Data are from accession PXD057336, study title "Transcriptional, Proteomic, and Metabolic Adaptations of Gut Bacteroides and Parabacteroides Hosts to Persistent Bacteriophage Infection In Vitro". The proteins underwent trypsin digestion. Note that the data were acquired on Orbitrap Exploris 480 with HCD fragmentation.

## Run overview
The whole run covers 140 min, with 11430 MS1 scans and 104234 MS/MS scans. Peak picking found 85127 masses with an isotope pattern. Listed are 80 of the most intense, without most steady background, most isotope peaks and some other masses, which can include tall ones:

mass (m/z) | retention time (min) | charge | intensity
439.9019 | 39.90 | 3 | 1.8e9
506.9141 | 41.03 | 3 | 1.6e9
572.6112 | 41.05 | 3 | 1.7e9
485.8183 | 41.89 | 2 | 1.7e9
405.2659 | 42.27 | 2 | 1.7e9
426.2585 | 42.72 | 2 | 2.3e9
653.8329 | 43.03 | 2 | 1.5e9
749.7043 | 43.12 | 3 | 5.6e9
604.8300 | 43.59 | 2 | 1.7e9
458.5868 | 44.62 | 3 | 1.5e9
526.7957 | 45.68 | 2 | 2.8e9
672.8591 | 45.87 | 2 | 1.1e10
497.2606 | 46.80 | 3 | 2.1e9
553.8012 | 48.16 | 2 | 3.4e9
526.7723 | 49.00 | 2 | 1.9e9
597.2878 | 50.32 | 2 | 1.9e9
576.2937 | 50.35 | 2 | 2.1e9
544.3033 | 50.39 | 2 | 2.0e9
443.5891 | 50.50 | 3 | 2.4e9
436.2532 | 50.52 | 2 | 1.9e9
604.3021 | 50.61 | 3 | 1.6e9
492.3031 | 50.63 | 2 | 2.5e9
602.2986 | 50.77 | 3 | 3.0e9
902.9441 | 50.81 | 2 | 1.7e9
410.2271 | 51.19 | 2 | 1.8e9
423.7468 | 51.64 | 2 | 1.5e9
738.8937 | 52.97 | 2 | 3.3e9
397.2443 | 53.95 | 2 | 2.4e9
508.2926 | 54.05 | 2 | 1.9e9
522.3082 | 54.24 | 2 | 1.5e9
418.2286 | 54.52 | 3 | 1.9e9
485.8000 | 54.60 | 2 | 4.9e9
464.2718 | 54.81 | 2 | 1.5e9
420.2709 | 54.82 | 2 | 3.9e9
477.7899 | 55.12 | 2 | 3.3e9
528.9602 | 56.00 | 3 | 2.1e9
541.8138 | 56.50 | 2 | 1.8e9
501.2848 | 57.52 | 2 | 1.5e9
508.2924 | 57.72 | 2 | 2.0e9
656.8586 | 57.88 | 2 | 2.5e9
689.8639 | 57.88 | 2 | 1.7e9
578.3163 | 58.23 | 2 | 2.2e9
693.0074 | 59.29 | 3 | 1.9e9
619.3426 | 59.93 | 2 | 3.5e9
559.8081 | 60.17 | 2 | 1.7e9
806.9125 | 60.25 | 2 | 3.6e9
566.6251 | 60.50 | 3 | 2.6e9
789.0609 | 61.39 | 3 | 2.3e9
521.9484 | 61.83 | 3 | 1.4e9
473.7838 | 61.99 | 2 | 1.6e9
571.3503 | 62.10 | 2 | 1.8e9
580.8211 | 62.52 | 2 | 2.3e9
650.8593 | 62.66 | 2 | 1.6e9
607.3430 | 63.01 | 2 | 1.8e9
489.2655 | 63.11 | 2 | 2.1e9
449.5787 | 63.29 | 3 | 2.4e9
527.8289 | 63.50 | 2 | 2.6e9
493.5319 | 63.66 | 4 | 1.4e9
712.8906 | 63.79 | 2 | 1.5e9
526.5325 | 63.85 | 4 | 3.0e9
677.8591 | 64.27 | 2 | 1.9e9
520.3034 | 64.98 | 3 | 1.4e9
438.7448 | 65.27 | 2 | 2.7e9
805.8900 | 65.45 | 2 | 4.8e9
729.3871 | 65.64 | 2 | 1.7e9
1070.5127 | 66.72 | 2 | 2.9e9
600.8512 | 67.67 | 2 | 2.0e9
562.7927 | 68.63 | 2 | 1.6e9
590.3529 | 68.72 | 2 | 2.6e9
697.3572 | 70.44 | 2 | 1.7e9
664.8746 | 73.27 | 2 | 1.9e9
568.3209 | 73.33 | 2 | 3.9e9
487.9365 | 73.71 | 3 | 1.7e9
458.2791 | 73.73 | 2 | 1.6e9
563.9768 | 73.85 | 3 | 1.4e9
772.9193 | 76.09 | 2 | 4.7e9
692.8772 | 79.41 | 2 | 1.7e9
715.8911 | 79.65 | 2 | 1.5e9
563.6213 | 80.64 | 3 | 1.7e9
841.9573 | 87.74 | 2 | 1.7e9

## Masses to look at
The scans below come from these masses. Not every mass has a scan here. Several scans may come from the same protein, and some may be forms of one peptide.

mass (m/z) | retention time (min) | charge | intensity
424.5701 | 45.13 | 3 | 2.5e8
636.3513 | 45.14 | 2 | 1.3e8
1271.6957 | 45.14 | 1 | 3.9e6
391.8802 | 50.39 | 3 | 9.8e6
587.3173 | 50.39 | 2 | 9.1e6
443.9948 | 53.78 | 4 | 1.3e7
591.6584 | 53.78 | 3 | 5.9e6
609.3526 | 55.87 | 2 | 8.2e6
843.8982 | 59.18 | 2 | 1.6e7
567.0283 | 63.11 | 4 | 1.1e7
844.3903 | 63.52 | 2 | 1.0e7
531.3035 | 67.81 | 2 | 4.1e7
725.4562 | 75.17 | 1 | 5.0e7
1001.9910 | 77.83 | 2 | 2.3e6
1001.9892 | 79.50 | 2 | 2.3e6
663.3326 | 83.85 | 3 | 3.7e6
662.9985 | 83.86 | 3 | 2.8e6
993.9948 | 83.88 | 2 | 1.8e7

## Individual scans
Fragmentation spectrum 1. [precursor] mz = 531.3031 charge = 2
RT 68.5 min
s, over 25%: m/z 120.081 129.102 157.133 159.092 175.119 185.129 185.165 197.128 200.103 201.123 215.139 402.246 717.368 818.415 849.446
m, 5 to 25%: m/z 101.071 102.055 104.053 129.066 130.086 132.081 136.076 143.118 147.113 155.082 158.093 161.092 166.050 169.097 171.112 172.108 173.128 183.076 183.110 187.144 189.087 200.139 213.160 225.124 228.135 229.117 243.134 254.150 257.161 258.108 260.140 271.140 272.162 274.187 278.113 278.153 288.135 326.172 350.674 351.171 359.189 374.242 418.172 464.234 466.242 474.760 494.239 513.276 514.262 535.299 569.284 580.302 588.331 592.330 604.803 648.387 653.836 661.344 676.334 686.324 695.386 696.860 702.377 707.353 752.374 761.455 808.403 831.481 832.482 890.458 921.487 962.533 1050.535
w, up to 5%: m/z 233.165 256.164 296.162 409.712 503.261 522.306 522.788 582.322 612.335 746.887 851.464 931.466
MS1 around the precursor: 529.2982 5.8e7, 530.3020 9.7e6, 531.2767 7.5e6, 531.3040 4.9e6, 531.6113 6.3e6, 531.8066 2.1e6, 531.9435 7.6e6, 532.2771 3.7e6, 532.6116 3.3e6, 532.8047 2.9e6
Identified fragments:
185.165  a2+
849.446  y7+
129.102  y1-H2O+
120.081  imm. F
147.113  y1+
702.377  y6+
213.160  b2+
130.086  y1-NH3+
962.533  y8+
374.242  y3+
588.331  y5+
522.788  precursor-NH3++
Proposed sequence: VLFNDVNLK
Reliability: confident
Other candidates: none
Source protein: Probable ATP-binding protein YbiT (yheS_2, A0A6N2RS07, Bacteroides intestinalis)
Looks chimeric with: AQALASELTDKWMK (3+), giving b2+ 200.103, b3+ 271.140, y2+ 278.153, y3+ 464.234, y4+ 592.330, y5+ 707.353, y6+ 808.403, y7+ 921.487, y8+ 1050.535

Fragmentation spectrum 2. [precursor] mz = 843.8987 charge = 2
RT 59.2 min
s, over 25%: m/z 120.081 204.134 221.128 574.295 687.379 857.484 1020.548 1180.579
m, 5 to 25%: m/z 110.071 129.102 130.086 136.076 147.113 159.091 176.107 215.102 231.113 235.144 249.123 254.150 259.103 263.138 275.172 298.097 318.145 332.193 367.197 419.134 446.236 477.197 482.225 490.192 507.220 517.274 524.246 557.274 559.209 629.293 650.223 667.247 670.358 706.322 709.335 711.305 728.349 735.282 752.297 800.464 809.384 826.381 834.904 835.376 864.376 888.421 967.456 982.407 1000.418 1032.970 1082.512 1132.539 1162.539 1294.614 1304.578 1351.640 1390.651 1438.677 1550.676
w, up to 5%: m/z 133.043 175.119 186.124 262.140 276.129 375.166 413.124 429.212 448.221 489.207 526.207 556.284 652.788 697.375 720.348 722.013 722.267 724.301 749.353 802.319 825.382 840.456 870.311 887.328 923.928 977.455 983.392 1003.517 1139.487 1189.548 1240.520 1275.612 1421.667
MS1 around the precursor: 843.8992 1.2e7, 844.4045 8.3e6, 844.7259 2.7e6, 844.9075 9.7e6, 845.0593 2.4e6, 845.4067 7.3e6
Identified fragments:
574.295  y7+
857.484  y10+
687.379  y8+
1020.548  y11+
120.081  imm. F
1180.579  y12+
221.128  a2+
204.134  y2+
446.236  y5+
1438.677  y15+
129.102  y1-H2O+
332.193  y4+
1351.640  y14+
231.113  b2-H2O+
800.464  y9+
249.123  b2+
517.274  y6+
147.113  y1+
318.145  b3-H2O+
507.220  b5+
1294.614  y13+
136.076  imm. Y
650.223  b6-NH3+
275.172  y3+
667.247  b6+
259.103  int SGN
557.274  y7-NH3+
130.086  y1-NH3+
419.134  int SGNC[Carbamidomethyl]
1000.418  b9+
670.358  y8-NH3+
490.192  b5-NH3+
982.407  b9-H2O+
983.392  b9-NH3+
870.311  b8-NH3+
429.212  y5-NH3+
840.456  y10-NH3+
1003.517  y11-NH3+
375.166  b4-H2O+
489.207  b5-H2O+
133.043  imm. C(cam)
887.328  b8+
186.124  y2-H2O+
Proposed sequence: FTSGNC[Carbamidomethyl]YGIIGANGAGK
Reliability: confident
Other candidates: none
Source protein: Probable ATP-binding protein YbiT (yheS_2, A0A6N2RS07, Bacteroides intestinalis)

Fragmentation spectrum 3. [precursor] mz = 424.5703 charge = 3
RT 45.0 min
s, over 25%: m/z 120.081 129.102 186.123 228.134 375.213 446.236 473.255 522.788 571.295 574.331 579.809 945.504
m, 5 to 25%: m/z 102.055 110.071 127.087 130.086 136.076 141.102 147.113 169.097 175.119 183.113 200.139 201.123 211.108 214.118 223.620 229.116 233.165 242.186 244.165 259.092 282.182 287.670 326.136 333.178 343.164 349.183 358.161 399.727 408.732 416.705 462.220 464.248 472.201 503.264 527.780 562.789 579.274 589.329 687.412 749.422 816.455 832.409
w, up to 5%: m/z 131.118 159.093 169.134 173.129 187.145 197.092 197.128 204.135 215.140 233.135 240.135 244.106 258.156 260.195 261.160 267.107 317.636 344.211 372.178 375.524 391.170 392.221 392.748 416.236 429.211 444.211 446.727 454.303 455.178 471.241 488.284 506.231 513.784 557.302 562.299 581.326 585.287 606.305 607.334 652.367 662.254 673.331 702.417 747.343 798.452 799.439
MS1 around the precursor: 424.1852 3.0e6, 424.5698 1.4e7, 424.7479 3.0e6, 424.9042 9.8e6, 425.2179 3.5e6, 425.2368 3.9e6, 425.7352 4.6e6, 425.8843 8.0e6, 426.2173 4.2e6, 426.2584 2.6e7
Identified fragments:
446.236  y4+
579.809  y10++
522.788  y9++
571.295  y10-NH3++
473.255  y8++
228.134  b2+
574.331  y5+
186.123  int NV-CO
945.504  y8+
816.455  y7+
687.412  y6+
399.727  y7-H2O++
464.248  y8-H2O++
211.108  b2-NH3+
214.118  int NV
408.732  y7++
358.161  int VEE
102.055  imm. E
200.139  a2+
259.092  int EE
472.201  int NVEE
223.620  y4++
343.164  int NVE
175.119  y1+
349.183  y3+
242.186  int IK
287.670  y5++
429.211  y4-NH3+
344.211  y6++
557.302  y5-NH3+
585.287  b5+
798.452  y7-H2O+
372.178  int EEI
513.784  y9-H2O++
Proposed sequence: LNVEEIKPSSR
Reliability: confident
Other candidates: none
Source protein: Probable ATP-binding protein YbiT (yheS_2, A0A6N2RS07, Bacteroides intestinalis)

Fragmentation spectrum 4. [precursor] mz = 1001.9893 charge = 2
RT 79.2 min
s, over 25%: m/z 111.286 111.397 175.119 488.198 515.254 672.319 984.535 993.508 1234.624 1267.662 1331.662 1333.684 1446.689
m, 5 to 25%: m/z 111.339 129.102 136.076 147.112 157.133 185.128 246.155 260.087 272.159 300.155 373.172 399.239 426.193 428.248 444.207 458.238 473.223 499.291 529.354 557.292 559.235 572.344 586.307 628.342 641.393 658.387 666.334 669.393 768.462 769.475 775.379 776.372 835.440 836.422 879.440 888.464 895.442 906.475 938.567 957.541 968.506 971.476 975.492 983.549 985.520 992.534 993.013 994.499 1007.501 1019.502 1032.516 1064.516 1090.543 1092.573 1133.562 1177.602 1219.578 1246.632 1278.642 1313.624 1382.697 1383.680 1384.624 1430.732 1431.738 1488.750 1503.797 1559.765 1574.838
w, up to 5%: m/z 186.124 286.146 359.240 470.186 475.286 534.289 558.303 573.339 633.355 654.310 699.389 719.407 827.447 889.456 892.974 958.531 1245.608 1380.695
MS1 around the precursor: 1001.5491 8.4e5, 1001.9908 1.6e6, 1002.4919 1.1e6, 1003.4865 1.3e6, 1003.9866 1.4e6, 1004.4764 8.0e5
Identified fragments:
1331.662  y13+
1234.624  y12+
175.119  y1+
1446.689  y14+
672.319  b7+
1267.662  y13-CH4SO+
515.254  y5+
666.334  y13++
444.207  b5+
1032.516  y10+
157.133  a2+
1133.562  y11+
185.128  b2+
260.087  int SGD
775.379  y7+
458.238  y4+
426.193  b5-H2O+
975.492  y9+
628.342  y6+
557.292  b6+
300.155  int PTT
888.464  y8+
1382.697  y14-CH4SO+
373.172  int ISGD
272.159  b3+
971.476  b10+
1559.765  y15+
286.146  y2-H2O+
654.310  b7-H2O+
Proposed sequence: AISGDLDPTTGSIM[Oxidation]LGPGER
Reliability: confident
Other candidates: none
Source protein: Probable ATP-binding protein YbiT (yheS_2, A0A6N2RS07, Bacteroides intestinalis)
Looks chimeric with: KIADAGIVGLGGAC[Carbamidomethyl]FPTQVK (2+), giving y1+ 147.112, b4+ 428.248, y4+ 475.286, b5+ 499.291, y5+ 572.344, b7+ 669.393, y6+ 719.407, b8+ 768.462, y7+ 879.440, b10+ 938.567, y9+ 1007.501, y10+ 1064.516, y11+ 1177.602, y13+ 1333.684, y15+ 1503.797, y16+ 1574.838

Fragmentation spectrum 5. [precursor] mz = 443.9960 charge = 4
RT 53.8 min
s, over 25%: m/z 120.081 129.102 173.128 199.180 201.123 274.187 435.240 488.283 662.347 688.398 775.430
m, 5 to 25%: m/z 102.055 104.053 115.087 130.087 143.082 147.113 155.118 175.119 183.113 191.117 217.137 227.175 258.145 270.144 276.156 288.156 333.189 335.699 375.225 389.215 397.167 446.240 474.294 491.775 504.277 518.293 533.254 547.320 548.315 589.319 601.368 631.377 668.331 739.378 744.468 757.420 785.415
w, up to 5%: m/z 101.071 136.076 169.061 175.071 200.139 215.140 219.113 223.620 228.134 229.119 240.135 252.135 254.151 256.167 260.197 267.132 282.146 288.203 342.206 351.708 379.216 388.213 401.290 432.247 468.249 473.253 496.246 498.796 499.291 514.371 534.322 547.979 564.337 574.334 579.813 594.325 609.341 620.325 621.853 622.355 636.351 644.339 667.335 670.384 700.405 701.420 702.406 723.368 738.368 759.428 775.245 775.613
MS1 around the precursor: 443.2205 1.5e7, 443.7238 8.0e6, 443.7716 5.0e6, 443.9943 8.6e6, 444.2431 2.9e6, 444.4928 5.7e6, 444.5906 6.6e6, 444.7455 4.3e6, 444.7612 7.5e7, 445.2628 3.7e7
Against scan 3, this peptide measures about 501.27 Da heavier. The peaks in common include scan 3's y1+, y4+, y4++, y5+, y8++ and y10++.
Identified fragments:
446.240  y4+
104.053  imm. M
175.119  y1+
217.137  a2+
335.699  y6-NH3++
102.055  imm. E
547.979  y14+++
636.351  y11++
700.405  y12++
579.813  y10++
574.334  y5+
670.384  y6-NH3+
223.620  y4++
473.253  y8++
Proposed sequence: MLEKLNVEEIKPSSR
Reliability: probable
Other candidates: none
Source protein: Probable ATP-binding protein YbiT (yheS_2, A0A6N2RS07, Bacteroides intestinalis)

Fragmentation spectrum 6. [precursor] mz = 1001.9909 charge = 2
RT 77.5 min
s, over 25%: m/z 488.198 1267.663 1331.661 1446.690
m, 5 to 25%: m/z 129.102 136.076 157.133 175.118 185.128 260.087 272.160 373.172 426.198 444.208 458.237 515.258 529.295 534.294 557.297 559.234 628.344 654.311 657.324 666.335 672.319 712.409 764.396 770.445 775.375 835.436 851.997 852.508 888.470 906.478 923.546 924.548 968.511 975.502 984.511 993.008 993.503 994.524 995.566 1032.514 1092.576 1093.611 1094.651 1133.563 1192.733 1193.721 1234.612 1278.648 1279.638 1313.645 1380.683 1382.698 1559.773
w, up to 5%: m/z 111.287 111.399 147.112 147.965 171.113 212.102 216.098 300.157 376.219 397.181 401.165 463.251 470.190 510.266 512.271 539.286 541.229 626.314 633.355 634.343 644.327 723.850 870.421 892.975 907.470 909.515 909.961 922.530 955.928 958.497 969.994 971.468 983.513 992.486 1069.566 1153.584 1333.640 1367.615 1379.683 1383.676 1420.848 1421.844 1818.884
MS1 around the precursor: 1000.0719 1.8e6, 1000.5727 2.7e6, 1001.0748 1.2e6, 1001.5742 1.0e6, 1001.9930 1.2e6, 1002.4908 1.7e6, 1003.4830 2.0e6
Same precursor as scan 4, but 2 min earlier. The peaks in common include that scan's y9+, y10+, y11+, y12+, y13+, y13++, y14+ and y15+.
Identified fragments:
1331.661  y13+
1267.663  y13-CH4SO+
1446.690  y14+
672.319  b7+
515.258  y5+
666.335  y13++
1032.514  y10+
444.208  b5+
157.133  a2+
185.128  b2+
1133.563  y11+
260.087  int SGD
775.375  y7+
628.344  y6+
458.237  y4+
426.198  b5-H2O+
1382.698  y14-CH4SO+
373.172  int ISGD
557.297  b6+
888.470  y8+
654.311  b7-H2O+
1234.612  y12+
175.118  y1+
975.502  y9+
1559.773  y15+
529.295  a6+
657.324  y13-H2O++
968.511  y10-CH4SO+
1313.645  y13-H2O+
272.160  b3+
401.165  int GDLD
212.102  int GPG
971.468  b10+
870.421  b9+
723.850  y14++
1069.566  y11-CH4SO+
171.113  int LG
969.994  precursor-CH4SO++
539.286  b6-H2O+
300.157  int PTT
644.327  a7+
Proposed sequence: AISGDLDPTTGSIM[Oxidation]LGPGER
Reliability: confident
Other candidates: none
Source protein: Probable ATP-binding protein YbiT (yheS_2, A0A6N2RS07, Bacteroides intestinalis)

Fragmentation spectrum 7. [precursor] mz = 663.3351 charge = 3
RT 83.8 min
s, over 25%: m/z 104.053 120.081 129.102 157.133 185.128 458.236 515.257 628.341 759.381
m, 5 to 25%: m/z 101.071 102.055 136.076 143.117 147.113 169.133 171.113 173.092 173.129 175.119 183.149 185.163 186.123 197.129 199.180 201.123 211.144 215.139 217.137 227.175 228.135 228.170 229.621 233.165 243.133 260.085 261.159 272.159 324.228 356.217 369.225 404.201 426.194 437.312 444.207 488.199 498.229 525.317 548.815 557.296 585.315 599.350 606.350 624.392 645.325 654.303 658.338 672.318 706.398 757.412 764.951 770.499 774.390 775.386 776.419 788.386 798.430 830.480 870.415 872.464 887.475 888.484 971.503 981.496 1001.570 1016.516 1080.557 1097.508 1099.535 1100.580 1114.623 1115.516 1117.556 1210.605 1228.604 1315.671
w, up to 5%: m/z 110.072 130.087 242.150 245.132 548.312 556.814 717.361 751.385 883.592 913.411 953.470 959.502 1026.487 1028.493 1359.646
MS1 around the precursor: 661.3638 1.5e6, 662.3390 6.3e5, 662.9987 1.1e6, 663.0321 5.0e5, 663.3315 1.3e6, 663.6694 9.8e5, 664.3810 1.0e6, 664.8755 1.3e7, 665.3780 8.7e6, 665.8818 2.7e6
Identified fragments:
515.257  y5+
628.341  y6+
759.381  y7+
157.133  a2+
185.128  b2+
104.053  imm. M
458.236  y4+
1097.508  b12-H2O+
175.119  y1+
672.318  b7+
1115.516  b12+
1016.516  y10+
872.464  y8+
654.303  b7-H2O+
1315.671  y13+
201.123  int IS
217.137  int IM-CO
1210.605  b13-H2O+
1117.556  y11+
229.621  y4++
272.159  b3+
444.207  b5+
1228.604  b13+
102.055  imm. E
557.296  b6+
658.338  y13++
260.085  int SGD
171.113  int LG
173.129  int IS-CO
426.194  b5-H2O+
498.229  y5-NH3+
143.117  int LG-CO
870.415  b9+
959.502  y9+
1028.493  b11+
245.132  int IM
953.470  b10-H2O+
1359.646  b14+
Proposed sequence: AISGDLDPTTGSIMLGPGER via the M+1 peak
Reliability: confident
Other candidates: none
Source protein: Probable ATP-binding protein YbiT (yheS_2, A0A6N2RS07, Bacteroides intestinalis)

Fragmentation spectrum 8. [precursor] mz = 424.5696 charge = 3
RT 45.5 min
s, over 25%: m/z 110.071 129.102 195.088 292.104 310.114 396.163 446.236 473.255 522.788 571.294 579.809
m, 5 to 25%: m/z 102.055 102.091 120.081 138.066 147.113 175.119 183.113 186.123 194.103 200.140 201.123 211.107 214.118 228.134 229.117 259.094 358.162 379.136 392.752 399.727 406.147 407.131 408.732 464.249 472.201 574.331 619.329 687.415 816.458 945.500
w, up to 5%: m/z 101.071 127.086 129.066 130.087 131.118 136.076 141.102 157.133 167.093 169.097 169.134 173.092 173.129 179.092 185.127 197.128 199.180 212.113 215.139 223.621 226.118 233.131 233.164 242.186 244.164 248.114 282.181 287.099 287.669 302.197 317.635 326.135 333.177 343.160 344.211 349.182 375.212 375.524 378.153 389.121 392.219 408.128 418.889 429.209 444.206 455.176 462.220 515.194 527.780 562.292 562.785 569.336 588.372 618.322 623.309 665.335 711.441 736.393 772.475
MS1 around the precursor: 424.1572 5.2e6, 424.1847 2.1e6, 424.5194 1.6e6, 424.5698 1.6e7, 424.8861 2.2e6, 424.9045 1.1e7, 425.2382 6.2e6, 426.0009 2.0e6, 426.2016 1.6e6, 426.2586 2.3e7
Same precursor as scan 3 and at about the same time. The peaks in common include that scan's y6+, y6++, y7+, y7++, y8+, y8++, y9++ and y10++.
Identified fragments:
446.236  y4+
579.809  y10++
522.788  y9++
571.294  y10-NH3++
473.255  y8++
574.331  y5+
945.500  y8+
228.134  b2+
816.458  y7+
687.415  y6+
464.249  y8-H2O++
399.727  y7-H2O++
102.055  imm. E
358.162  int VEE
211.107  b2-NH3+
408.732  y7++
472.201  int NVEE
175.119  y1+
200.140  a2+
223.621  y4++
287.669  y5++
343.160  int NVE
344.211  y6++
349.182  y3+
429.209  y4-NH3+
Proposed sequence: LNVEEIKPSSR
Reliability: confident
Other candidates: none
Source protein: Probable ATP-binding protein YbiT (yheS_2, A0A6N2RS07, Bacteroides intestinalis)

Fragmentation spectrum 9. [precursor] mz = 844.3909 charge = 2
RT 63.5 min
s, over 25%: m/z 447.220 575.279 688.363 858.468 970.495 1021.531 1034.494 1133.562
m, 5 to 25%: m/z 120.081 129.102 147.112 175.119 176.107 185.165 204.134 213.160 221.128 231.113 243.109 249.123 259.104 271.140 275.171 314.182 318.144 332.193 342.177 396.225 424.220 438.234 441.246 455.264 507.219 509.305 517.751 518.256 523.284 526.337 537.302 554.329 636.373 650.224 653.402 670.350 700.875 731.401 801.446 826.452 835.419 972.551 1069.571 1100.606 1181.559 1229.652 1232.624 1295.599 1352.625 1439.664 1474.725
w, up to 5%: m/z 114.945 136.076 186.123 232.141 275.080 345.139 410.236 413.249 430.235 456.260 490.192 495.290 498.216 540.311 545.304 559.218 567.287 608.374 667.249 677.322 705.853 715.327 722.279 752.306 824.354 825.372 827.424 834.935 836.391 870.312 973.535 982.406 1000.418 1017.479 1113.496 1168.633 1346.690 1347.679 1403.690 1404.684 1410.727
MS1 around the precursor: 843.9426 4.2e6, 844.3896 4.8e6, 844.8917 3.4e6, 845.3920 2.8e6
Against scan 2, this peptide measures about 0.98 Da heavier. Recurring here: scan 2's b2+, b5+, b6+, b9+, y1+, y2+, y3+ and y4+. Shifted by that mass: scan 2's y5+ to 447.220, y6+ to 518.256, y7+ to 575.279, y8+ to 688.363, y9+ to 801.446.
Identified fragments:
575.279  y7+
688.363  y8+
858.468  y10+
447.220  y5+
1021.531  y11+
120.081  imm. F
332.193  y4+
221.128  a2+
1439.664  y15+
1181.559  y12+
518.256  y6+
129.102  y1-H2O+
231.113  b2-H2O+
1352.625  y14+
801.446  y9+
249.123  b2+
204.134  y2+
318.144  b3-H2O+
507.219  b5+
147.112  y1+
1295.599  y13+
275.171  y3+
314.182  y4-H2O+
259.104  int SGN
650.224  b6-NH3+
667.249  b6+
1000.418  b9+
136.076  imm. Y
186.123  y2-H2O+
490.192  b5-NH3+
982.406  b9-H2O+
870.312  b8-NH3+
1113.496  b10+
275.080  int NC[Carbamidomethyl]
Proposed sequence: FTSGNC[Carbamidomethyl]YGIIGAN[Deamidated]GAGK
Reliability: confident
Other candidates: none
Source protein: Probable ATP-binding protein YbiT (yheS_2, A0A6N2RS07, Bacteroides intestinalis)

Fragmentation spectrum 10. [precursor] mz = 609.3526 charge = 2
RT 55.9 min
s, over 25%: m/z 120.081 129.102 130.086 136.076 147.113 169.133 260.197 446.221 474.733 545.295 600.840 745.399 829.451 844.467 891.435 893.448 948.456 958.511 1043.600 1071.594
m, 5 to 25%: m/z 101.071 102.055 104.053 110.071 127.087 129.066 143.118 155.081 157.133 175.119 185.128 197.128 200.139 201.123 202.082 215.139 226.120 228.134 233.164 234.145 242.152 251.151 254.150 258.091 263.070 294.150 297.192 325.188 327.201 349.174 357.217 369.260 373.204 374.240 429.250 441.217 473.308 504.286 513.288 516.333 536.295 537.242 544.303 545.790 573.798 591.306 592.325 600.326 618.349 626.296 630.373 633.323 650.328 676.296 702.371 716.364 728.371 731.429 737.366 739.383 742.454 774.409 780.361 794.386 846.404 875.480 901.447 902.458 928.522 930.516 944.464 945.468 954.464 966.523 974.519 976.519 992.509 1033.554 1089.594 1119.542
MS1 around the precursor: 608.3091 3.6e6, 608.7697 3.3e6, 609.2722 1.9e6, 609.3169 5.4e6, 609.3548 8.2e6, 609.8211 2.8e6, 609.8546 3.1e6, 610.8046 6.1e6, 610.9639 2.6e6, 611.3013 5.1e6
Compared with scan 1, the neutral mass is about 156.10 Da heavier. The peaks in common include that scan's y1+ and y3+. Shifted by that mass: scan 1's b2+ to 369.260 (b3+ here).
Identified fragments:
745.399  b6+
147.113  y1+
129.102  y1-H2O+
958.511  b8+
844.467  b7+
130.086  y1-NH3+
120.081  imm. F
600.840  precursor-NH3++
1071.594  b9+
260.197  y2+
1043.600  a9+
473.308  y4+
374.240  y3+
373.204  b6++
357.217  y3-NH3+
369.260  b3+
930.516  a8+
728.371  b6-NH3+
630.373  b5+
516.333  b4+
327.201  int VNL
Proposed sequence: RVLFNDVNLK
Reliability: confident
Other candidates: none
Source protein: Probable ATP-binding protein YbiT (yheS_2, A0A6N2RS07, Bacteroides intestinalis)

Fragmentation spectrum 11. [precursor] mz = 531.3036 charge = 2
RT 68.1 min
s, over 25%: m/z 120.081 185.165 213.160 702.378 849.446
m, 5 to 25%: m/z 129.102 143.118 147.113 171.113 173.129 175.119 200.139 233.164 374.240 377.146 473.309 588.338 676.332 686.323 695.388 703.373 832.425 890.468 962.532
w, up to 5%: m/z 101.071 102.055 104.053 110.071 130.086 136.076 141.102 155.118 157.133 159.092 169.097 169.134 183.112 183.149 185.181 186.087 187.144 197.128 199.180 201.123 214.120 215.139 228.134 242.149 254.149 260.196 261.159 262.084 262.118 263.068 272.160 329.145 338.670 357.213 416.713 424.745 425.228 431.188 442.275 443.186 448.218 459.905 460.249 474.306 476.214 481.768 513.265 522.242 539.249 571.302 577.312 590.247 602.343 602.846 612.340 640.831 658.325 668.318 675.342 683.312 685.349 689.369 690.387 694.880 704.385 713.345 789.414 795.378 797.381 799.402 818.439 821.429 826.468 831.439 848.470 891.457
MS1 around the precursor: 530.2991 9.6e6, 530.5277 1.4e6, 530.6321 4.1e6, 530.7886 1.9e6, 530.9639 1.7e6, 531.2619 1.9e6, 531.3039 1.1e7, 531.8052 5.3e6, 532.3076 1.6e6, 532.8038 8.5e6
Same precursor as scan 1 and at about the same time. Shared peaks include scan 1's b2+, y1+, y3+, y5+, y6+, y7+ and y8+.
Identified fragments:
849.446  y7+
185.165  a2+
213.160  b2+
702.378  y6+
120.081  imm. F
962.532  y8+
129.102  y1-H2O+
374.240  y3+
588.338  y5+
473.309  y4+
147.113  y1+
233.164  int LF-CO
200.139  int NL-CO
832.425  y7-NH3+
377.146  int FND
685.349  y6-NH3+
329.145  int NDV
260.196  y2+
228.134  int NL
425.228  y7++
262.118  int FN
130.086  y1-NH3+
357.213  y3-NH3+
261.159  int LF
416.713  y7-NH3++
476.214  int FNDV
481.768  y8++
214.120  int VN
443.186  int NDVN
831.439  y7-H2O+
Proposed sequence: VLFNDVNLK
Reliability: confident
Other candidates: none
Source protein: Probable ATP-binding protein YbiT (yheS_2, A0A6N2RS07, Bacteroides intestinalis)

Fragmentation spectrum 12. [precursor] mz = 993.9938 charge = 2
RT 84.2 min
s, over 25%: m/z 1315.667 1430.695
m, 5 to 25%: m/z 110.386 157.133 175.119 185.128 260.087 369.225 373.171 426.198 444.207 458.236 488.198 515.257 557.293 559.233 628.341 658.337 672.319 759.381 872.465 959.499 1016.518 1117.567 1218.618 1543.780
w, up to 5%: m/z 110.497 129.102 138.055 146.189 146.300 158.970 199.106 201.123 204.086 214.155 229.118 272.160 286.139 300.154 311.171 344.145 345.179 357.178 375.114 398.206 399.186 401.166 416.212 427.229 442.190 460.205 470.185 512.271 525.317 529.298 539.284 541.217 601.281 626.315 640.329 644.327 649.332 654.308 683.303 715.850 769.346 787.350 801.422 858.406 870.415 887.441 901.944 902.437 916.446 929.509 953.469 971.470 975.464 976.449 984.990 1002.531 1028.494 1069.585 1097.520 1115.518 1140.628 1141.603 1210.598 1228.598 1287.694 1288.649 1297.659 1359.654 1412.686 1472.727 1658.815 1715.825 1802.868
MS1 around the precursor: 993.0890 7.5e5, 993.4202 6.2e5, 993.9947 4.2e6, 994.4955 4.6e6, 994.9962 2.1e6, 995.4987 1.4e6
Compared with scan 4, the neutral mass is about 15.99 Da lighter. The peaks in common include that scan's b5+, b6+, b7+, b10+, y1+, y4+, y5+ and y6+. Moved by the same mass: that scan's y7+ to 759.381, y8+ to 872.465, y9+ to 959.499, y10+ to 1016.518, y11+ to 1117.567.
Identified fragments:
1315.667  y13+
1430.695  y14+
515.257  y5+
1016.518  y10+
672.319  b7+
444.207  b5+
759.381  y7+
658.337  y13++
157.133  a2+
628.341  y6+
1117.567  y11+
185.128  b2+
260.087  int SGD
458.236  y4+
426.198  b5-H2O+
1218.618  y12+
1543.780  y15+
557.293  b6+
373.171  int ISGD
872.465  y8+
175.119  y1+
959.499  y9+
529.298  a6+
272.160  b3+
1297.659  y13-H2O+
654.308  b7-H2O+
984.990  precursor-H2O++
401.166  int GDLD
1802.868  y18+
539.284  b6-H2O+
229.118  int DL
344.145  int DLD
971.470  b10+
1658.815  y16+
1715.825  y17+
1359.654  b14+
300.154  int PTT
1228.598  b13+
286.139  int GDL
201.123  int IS
416.212  a5+
1412.686  y14-H2O+
644.327  a7+
1210.598  b13-H2O+
1115.518  b12+
870.415  b9+
311.171  b4-H2O+
1472.727  b15+
1028.494  b11+
1097.520  b12-H2O+
199.106  int PT
649.332  y13-H2O++
715.850  y14++
357.178  int PTTG
Proposed sequence: AISGDLDPTTGSIMLGPGER
Reliability: confident
Other candidates: none
Source protein: Probable ATP-binding protein YbiT (yheS_2, A0A6N2RS07, Bacteroides intestinalis)

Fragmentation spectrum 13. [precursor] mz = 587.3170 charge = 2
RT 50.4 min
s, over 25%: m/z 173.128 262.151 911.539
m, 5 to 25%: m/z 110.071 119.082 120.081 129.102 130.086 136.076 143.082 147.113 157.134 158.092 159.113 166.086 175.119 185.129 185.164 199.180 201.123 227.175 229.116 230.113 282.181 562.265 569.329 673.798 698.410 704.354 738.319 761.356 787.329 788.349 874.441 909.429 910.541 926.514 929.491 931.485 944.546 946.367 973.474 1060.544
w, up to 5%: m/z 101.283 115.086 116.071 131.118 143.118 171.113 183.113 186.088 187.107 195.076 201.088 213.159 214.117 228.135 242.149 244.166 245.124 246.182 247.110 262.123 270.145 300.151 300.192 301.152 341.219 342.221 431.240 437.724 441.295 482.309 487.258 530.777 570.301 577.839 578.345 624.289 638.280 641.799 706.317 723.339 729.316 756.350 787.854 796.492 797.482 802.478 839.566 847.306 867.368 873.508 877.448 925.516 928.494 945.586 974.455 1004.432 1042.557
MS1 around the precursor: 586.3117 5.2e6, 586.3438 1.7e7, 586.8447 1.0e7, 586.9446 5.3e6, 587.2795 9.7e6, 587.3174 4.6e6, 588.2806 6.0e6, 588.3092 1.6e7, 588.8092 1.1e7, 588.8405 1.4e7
Identified fragments:
173.128  a2+
761.356  y6+
129.102  y1-H2O+
201.123  b2+
874.441  y7+
120.081  imm. F
147.113  y1+
282.181  b3-H2O+
1060.544  y9+
110.071  imm. H
130.086  y1-NH3+
431.240  y3+
183.113  b2-H2O+
530.777  y9++
487.258  y8++
300.192  b3+
437.724  y7++
Proposed sequence: LSVLSQDHFK
Reliability: confident
Other candidates: none
Source protein: Probable ATP-binding protein YbiT (yheS_2, A0A6N2RS07, Bacteroides intestinalis)

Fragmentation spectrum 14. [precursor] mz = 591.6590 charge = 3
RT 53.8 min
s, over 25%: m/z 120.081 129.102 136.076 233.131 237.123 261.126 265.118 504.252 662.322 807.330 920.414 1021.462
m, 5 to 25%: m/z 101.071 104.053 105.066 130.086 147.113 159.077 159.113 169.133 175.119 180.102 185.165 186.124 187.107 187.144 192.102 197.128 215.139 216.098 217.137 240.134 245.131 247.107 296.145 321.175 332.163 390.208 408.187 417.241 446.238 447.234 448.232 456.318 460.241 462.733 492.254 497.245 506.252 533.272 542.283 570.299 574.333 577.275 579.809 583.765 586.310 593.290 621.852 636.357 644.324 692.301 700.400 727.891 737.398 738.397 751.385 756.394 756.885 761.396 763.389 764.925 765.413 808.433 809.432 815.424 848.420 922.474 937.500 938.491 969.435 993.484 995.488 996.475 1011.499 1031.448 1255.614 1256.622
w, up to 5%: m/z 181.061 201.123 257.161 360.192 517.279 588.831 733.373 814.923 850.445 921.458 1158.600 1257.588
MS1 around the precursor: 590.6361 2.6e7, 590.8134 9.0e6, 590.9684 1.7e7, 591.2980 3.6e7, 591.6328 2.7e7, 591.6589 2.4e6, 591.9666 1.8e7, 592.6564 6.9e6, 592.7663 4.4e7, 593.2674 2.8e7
The same neutral mass as scan 5, at another charge and at about the same time. Shared peaks include that scan's y1+, y4+, y5+, y10++, y11++ and y12++.
Identified fragments:
217.137  a2+
446.238  y4+
175.119  y1+
764.925  y13++
104.053  imm. M
636.357  y11++
756.394  y13-NH3++
245.131  b2+
700.400  y12++
574.333  y5+
579.809  y10++
1158.600  y10+
Proposed sequence: MLEKLNVEEIKPSSR
Reliability: probable
Other candidates: none
Source protein: Probable ATP-binding protein YbiT (yheS_2, A0A6N2RS07, Bacteroides intestinalis)
Looks chimeric with: M[Oxidation]LAGKPYFSVASGGGTGR (3+), giving b2+ 261.126, b3+ 332.163, y4+ 390.208, y5+ 447.234, y6+ 504.252, b5+ 517.279, y8+ 662.322, y9+ 761.396, y10+ 848.420, y11+ 995.488, b9+ 1011.499, y13+ 1255.614

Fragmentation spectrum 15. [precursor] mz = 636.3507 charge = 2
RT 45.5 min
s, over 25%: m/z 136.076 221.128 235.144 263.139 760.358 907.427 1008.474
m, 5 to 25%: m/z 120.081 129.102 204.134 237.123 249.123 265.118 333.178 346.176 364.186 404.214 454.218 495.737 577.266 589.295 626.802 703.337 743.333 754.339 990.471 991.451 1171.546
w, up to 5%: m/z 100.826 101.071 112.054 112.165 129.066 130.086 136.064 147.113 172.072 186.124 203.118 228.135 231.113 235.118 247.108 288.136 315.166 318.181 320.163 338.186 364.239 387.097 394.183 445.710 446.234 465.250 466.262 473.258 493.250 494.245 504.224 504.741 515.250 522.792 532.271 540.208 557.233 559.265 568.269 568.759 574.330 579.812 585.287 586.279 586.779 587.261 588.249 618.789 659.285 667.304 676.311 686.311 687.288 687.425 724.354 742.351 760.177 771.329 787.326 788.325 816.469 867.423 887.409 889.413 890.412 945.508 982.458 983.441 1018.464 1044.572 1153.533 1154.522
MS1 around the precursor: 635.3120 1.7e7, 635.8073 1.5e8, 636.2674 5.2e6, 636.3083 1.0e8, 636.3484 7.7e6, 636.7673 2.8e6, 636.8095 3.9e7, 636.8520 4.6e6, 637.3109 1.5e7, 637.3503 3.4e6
Same neutral mass as scan 8, in a different charge state and at about the same time. The peaks in common include scan 8's y4+, y5+, y6+, y7+, y8+, y8++, y9++ and y10++.
Identified fragments:
228.135  b2+
446.234  y4+
945.508  y8+
574.330  y5+
585.287  b5+
522.792  y9++
816.469  y7+
579.812  y10++
1044.572  y9+
687.425  y6+
568.269  b5-NH3+
473.258  y8++
Proposed sequence: LNVEEIKPSSR
Reliability: probable
Other candidates: none
Source protein: Probable ATP-binding protein YbiT (yheS_2, A0A6N2RS07, Bacteroides intestinalis)
Looks chimeric with: VYTFGNGQAEGK (2+), giving y1+ 147.113, y2+ 204.134, b2+ 263.139, y3+ 333.178, b3+ 364.186, y4+ 404.214, y6+ 589.295, y7+ 703.337, y8+ 760.358, y9+ 907.427, y10+ 1008.474, y11+ 1171.546

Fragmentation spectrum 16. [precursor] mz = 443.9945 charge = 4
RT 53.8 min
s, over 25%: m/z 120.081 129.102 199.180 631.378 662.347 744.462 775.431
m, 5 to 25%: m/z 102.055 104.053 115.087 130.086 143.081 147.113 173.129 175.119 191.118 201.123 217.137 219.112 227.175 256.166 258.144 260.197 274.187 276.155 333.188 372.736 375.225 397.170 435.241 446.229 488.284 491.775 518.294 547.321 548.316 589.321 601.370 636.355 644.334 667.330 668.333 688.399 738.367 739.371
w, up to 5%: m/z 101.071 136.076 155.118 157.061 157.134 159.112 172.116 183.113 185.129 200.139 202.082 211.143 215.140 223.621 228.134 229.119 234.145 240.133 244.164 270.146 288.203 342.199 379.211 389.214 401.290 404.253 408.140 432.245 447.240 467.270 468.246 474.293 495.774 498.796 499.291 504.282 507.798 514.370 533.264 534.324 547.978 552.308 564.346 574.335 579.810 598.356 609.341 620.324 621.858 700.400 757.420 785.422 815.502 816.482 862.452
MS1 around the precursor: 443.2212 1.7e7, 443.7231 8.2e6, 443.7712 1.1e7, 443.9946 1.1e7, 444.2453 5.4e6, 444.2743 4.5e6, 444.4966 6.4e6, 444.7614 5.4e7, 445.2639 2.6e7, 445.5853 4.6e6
The same precursor as scan 5 and at about the same time. The peaks in common include scan 5's y1+, y4++, y5+, y10++, y11++, y12++ and y14+++.
Identified fragments:
104.053  imm. M
217.137  a2+
175.119  y1+
636.355  y11++
102.055  imm. E
223.621  y4++
547.978  y14+++
700.400  y12++
467.270  y12+++
579.810  y10++
574.335  y5+
Proposed sequence: MLEKLNVEEIKPSSR
Reliability: probable
Other candidates: none
Source protein: Probable ATP-binding protein YbiT (yheS_2, A0A6N2RS07, Bacteroides intestinalis)
Looks chimeric with: LNLKEISTGVEK (3+), giving y1+ 147.113, b2+ 228.134, y2+ 276.155, y3+ 375.225, y4+ 432.245, b5+ 598.356, y6+ 620.324, y8+ 862.452

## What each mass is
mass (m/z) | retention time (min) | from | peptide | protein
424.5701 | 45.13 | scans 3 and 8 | LNVEEIKPSSR | Probable ATP-binding protein YbiT (A0A6N2RS07)
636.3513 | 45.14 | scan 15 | LNVEEIKPSSR | Probable ATP-binding protein YbiT (A0A6N2RS07)
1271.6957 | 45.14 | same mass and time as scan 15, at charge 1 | LNVEEIKPSSR | Probable ATP-binding protein YbiT (A0A6N2RS07)
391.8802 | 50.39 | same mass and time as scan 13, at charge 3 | LSVLSQDHFK | Probable ATP-binding protein YbiT (A0A6N2RS07)
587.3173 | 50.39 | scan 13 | LSVLSQDHFK | Probable ATP-binding protein YbiT (A0A6N2RS07)
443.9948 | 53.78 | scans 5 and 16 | MLEKLNVEEIKPSSR | Probable ATP-binding protein YbiT (A0A6N2RS07)
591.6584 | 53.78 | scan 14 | MLEKLNVEEIKPSSR | Probable ATP-binding protein YbiT (A0A6N2RS07)
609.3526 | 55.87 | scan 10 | RVLFNDVNLK | Probable ATP-binding protein YbiT (A0A6N2RS07)
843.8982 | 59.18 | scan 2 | FTSGNC[Carbamidomethyl]YGIIGANGAGK | Probable ATP-binding protein YbiT (A0A6N2RS07)
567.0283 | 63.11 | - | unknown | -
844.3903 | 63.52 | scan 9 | FTSGNC[Carbamidomethyl]YGIIGAN[Deamidated]GAGK | Probable ATP-binding protein YbiT (A0A6N2RS07)
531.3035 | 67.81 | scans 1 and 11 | VLFNDVNLK | Probable ATP-binding protein YbiT (A0A6N2RS07)
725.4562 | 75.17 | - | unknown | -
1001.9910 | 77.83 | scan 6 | AISGDLDPTTGSIM[Oxidation]LGPGER | Probable ATP-binding protein YbiT (A0A6N2RS07)
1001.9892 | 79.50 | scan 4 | AISGDLDPTTGSIM[Oxidation]LGPGER | Probable ATP-binding protein YbiT (A0A6N2RS07)
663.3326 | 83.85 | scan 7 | AISGDLDPTTGSIMLGPGER via the M+1 peak | Probable ATP-binding protein YbiT (A0A6N2RS07)
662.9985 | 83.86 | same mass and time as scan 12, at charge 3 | AISGDLDPTTGSIMLGPGER | Probable ATP-binding protein YbiT (A0A6N2RS07)
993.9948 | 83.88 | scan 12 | AISGDLDPTTGSIMLGPGER | Probable ATP-binding protein YbiT (A0A6N2RS07)

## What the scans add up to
- Scans 1, 2, 3, 4, 5, 6, 7, 8, 9, 10, 11, 12, 13, 14, 15 and 16: 7 peptides of Probable ATP-binding protein YbiT (yheS_2, A0A6N2RS07, Bacteroides intestinalis). These scans cover residues 14-40, 46-75 and 288-302 of its 538 residues.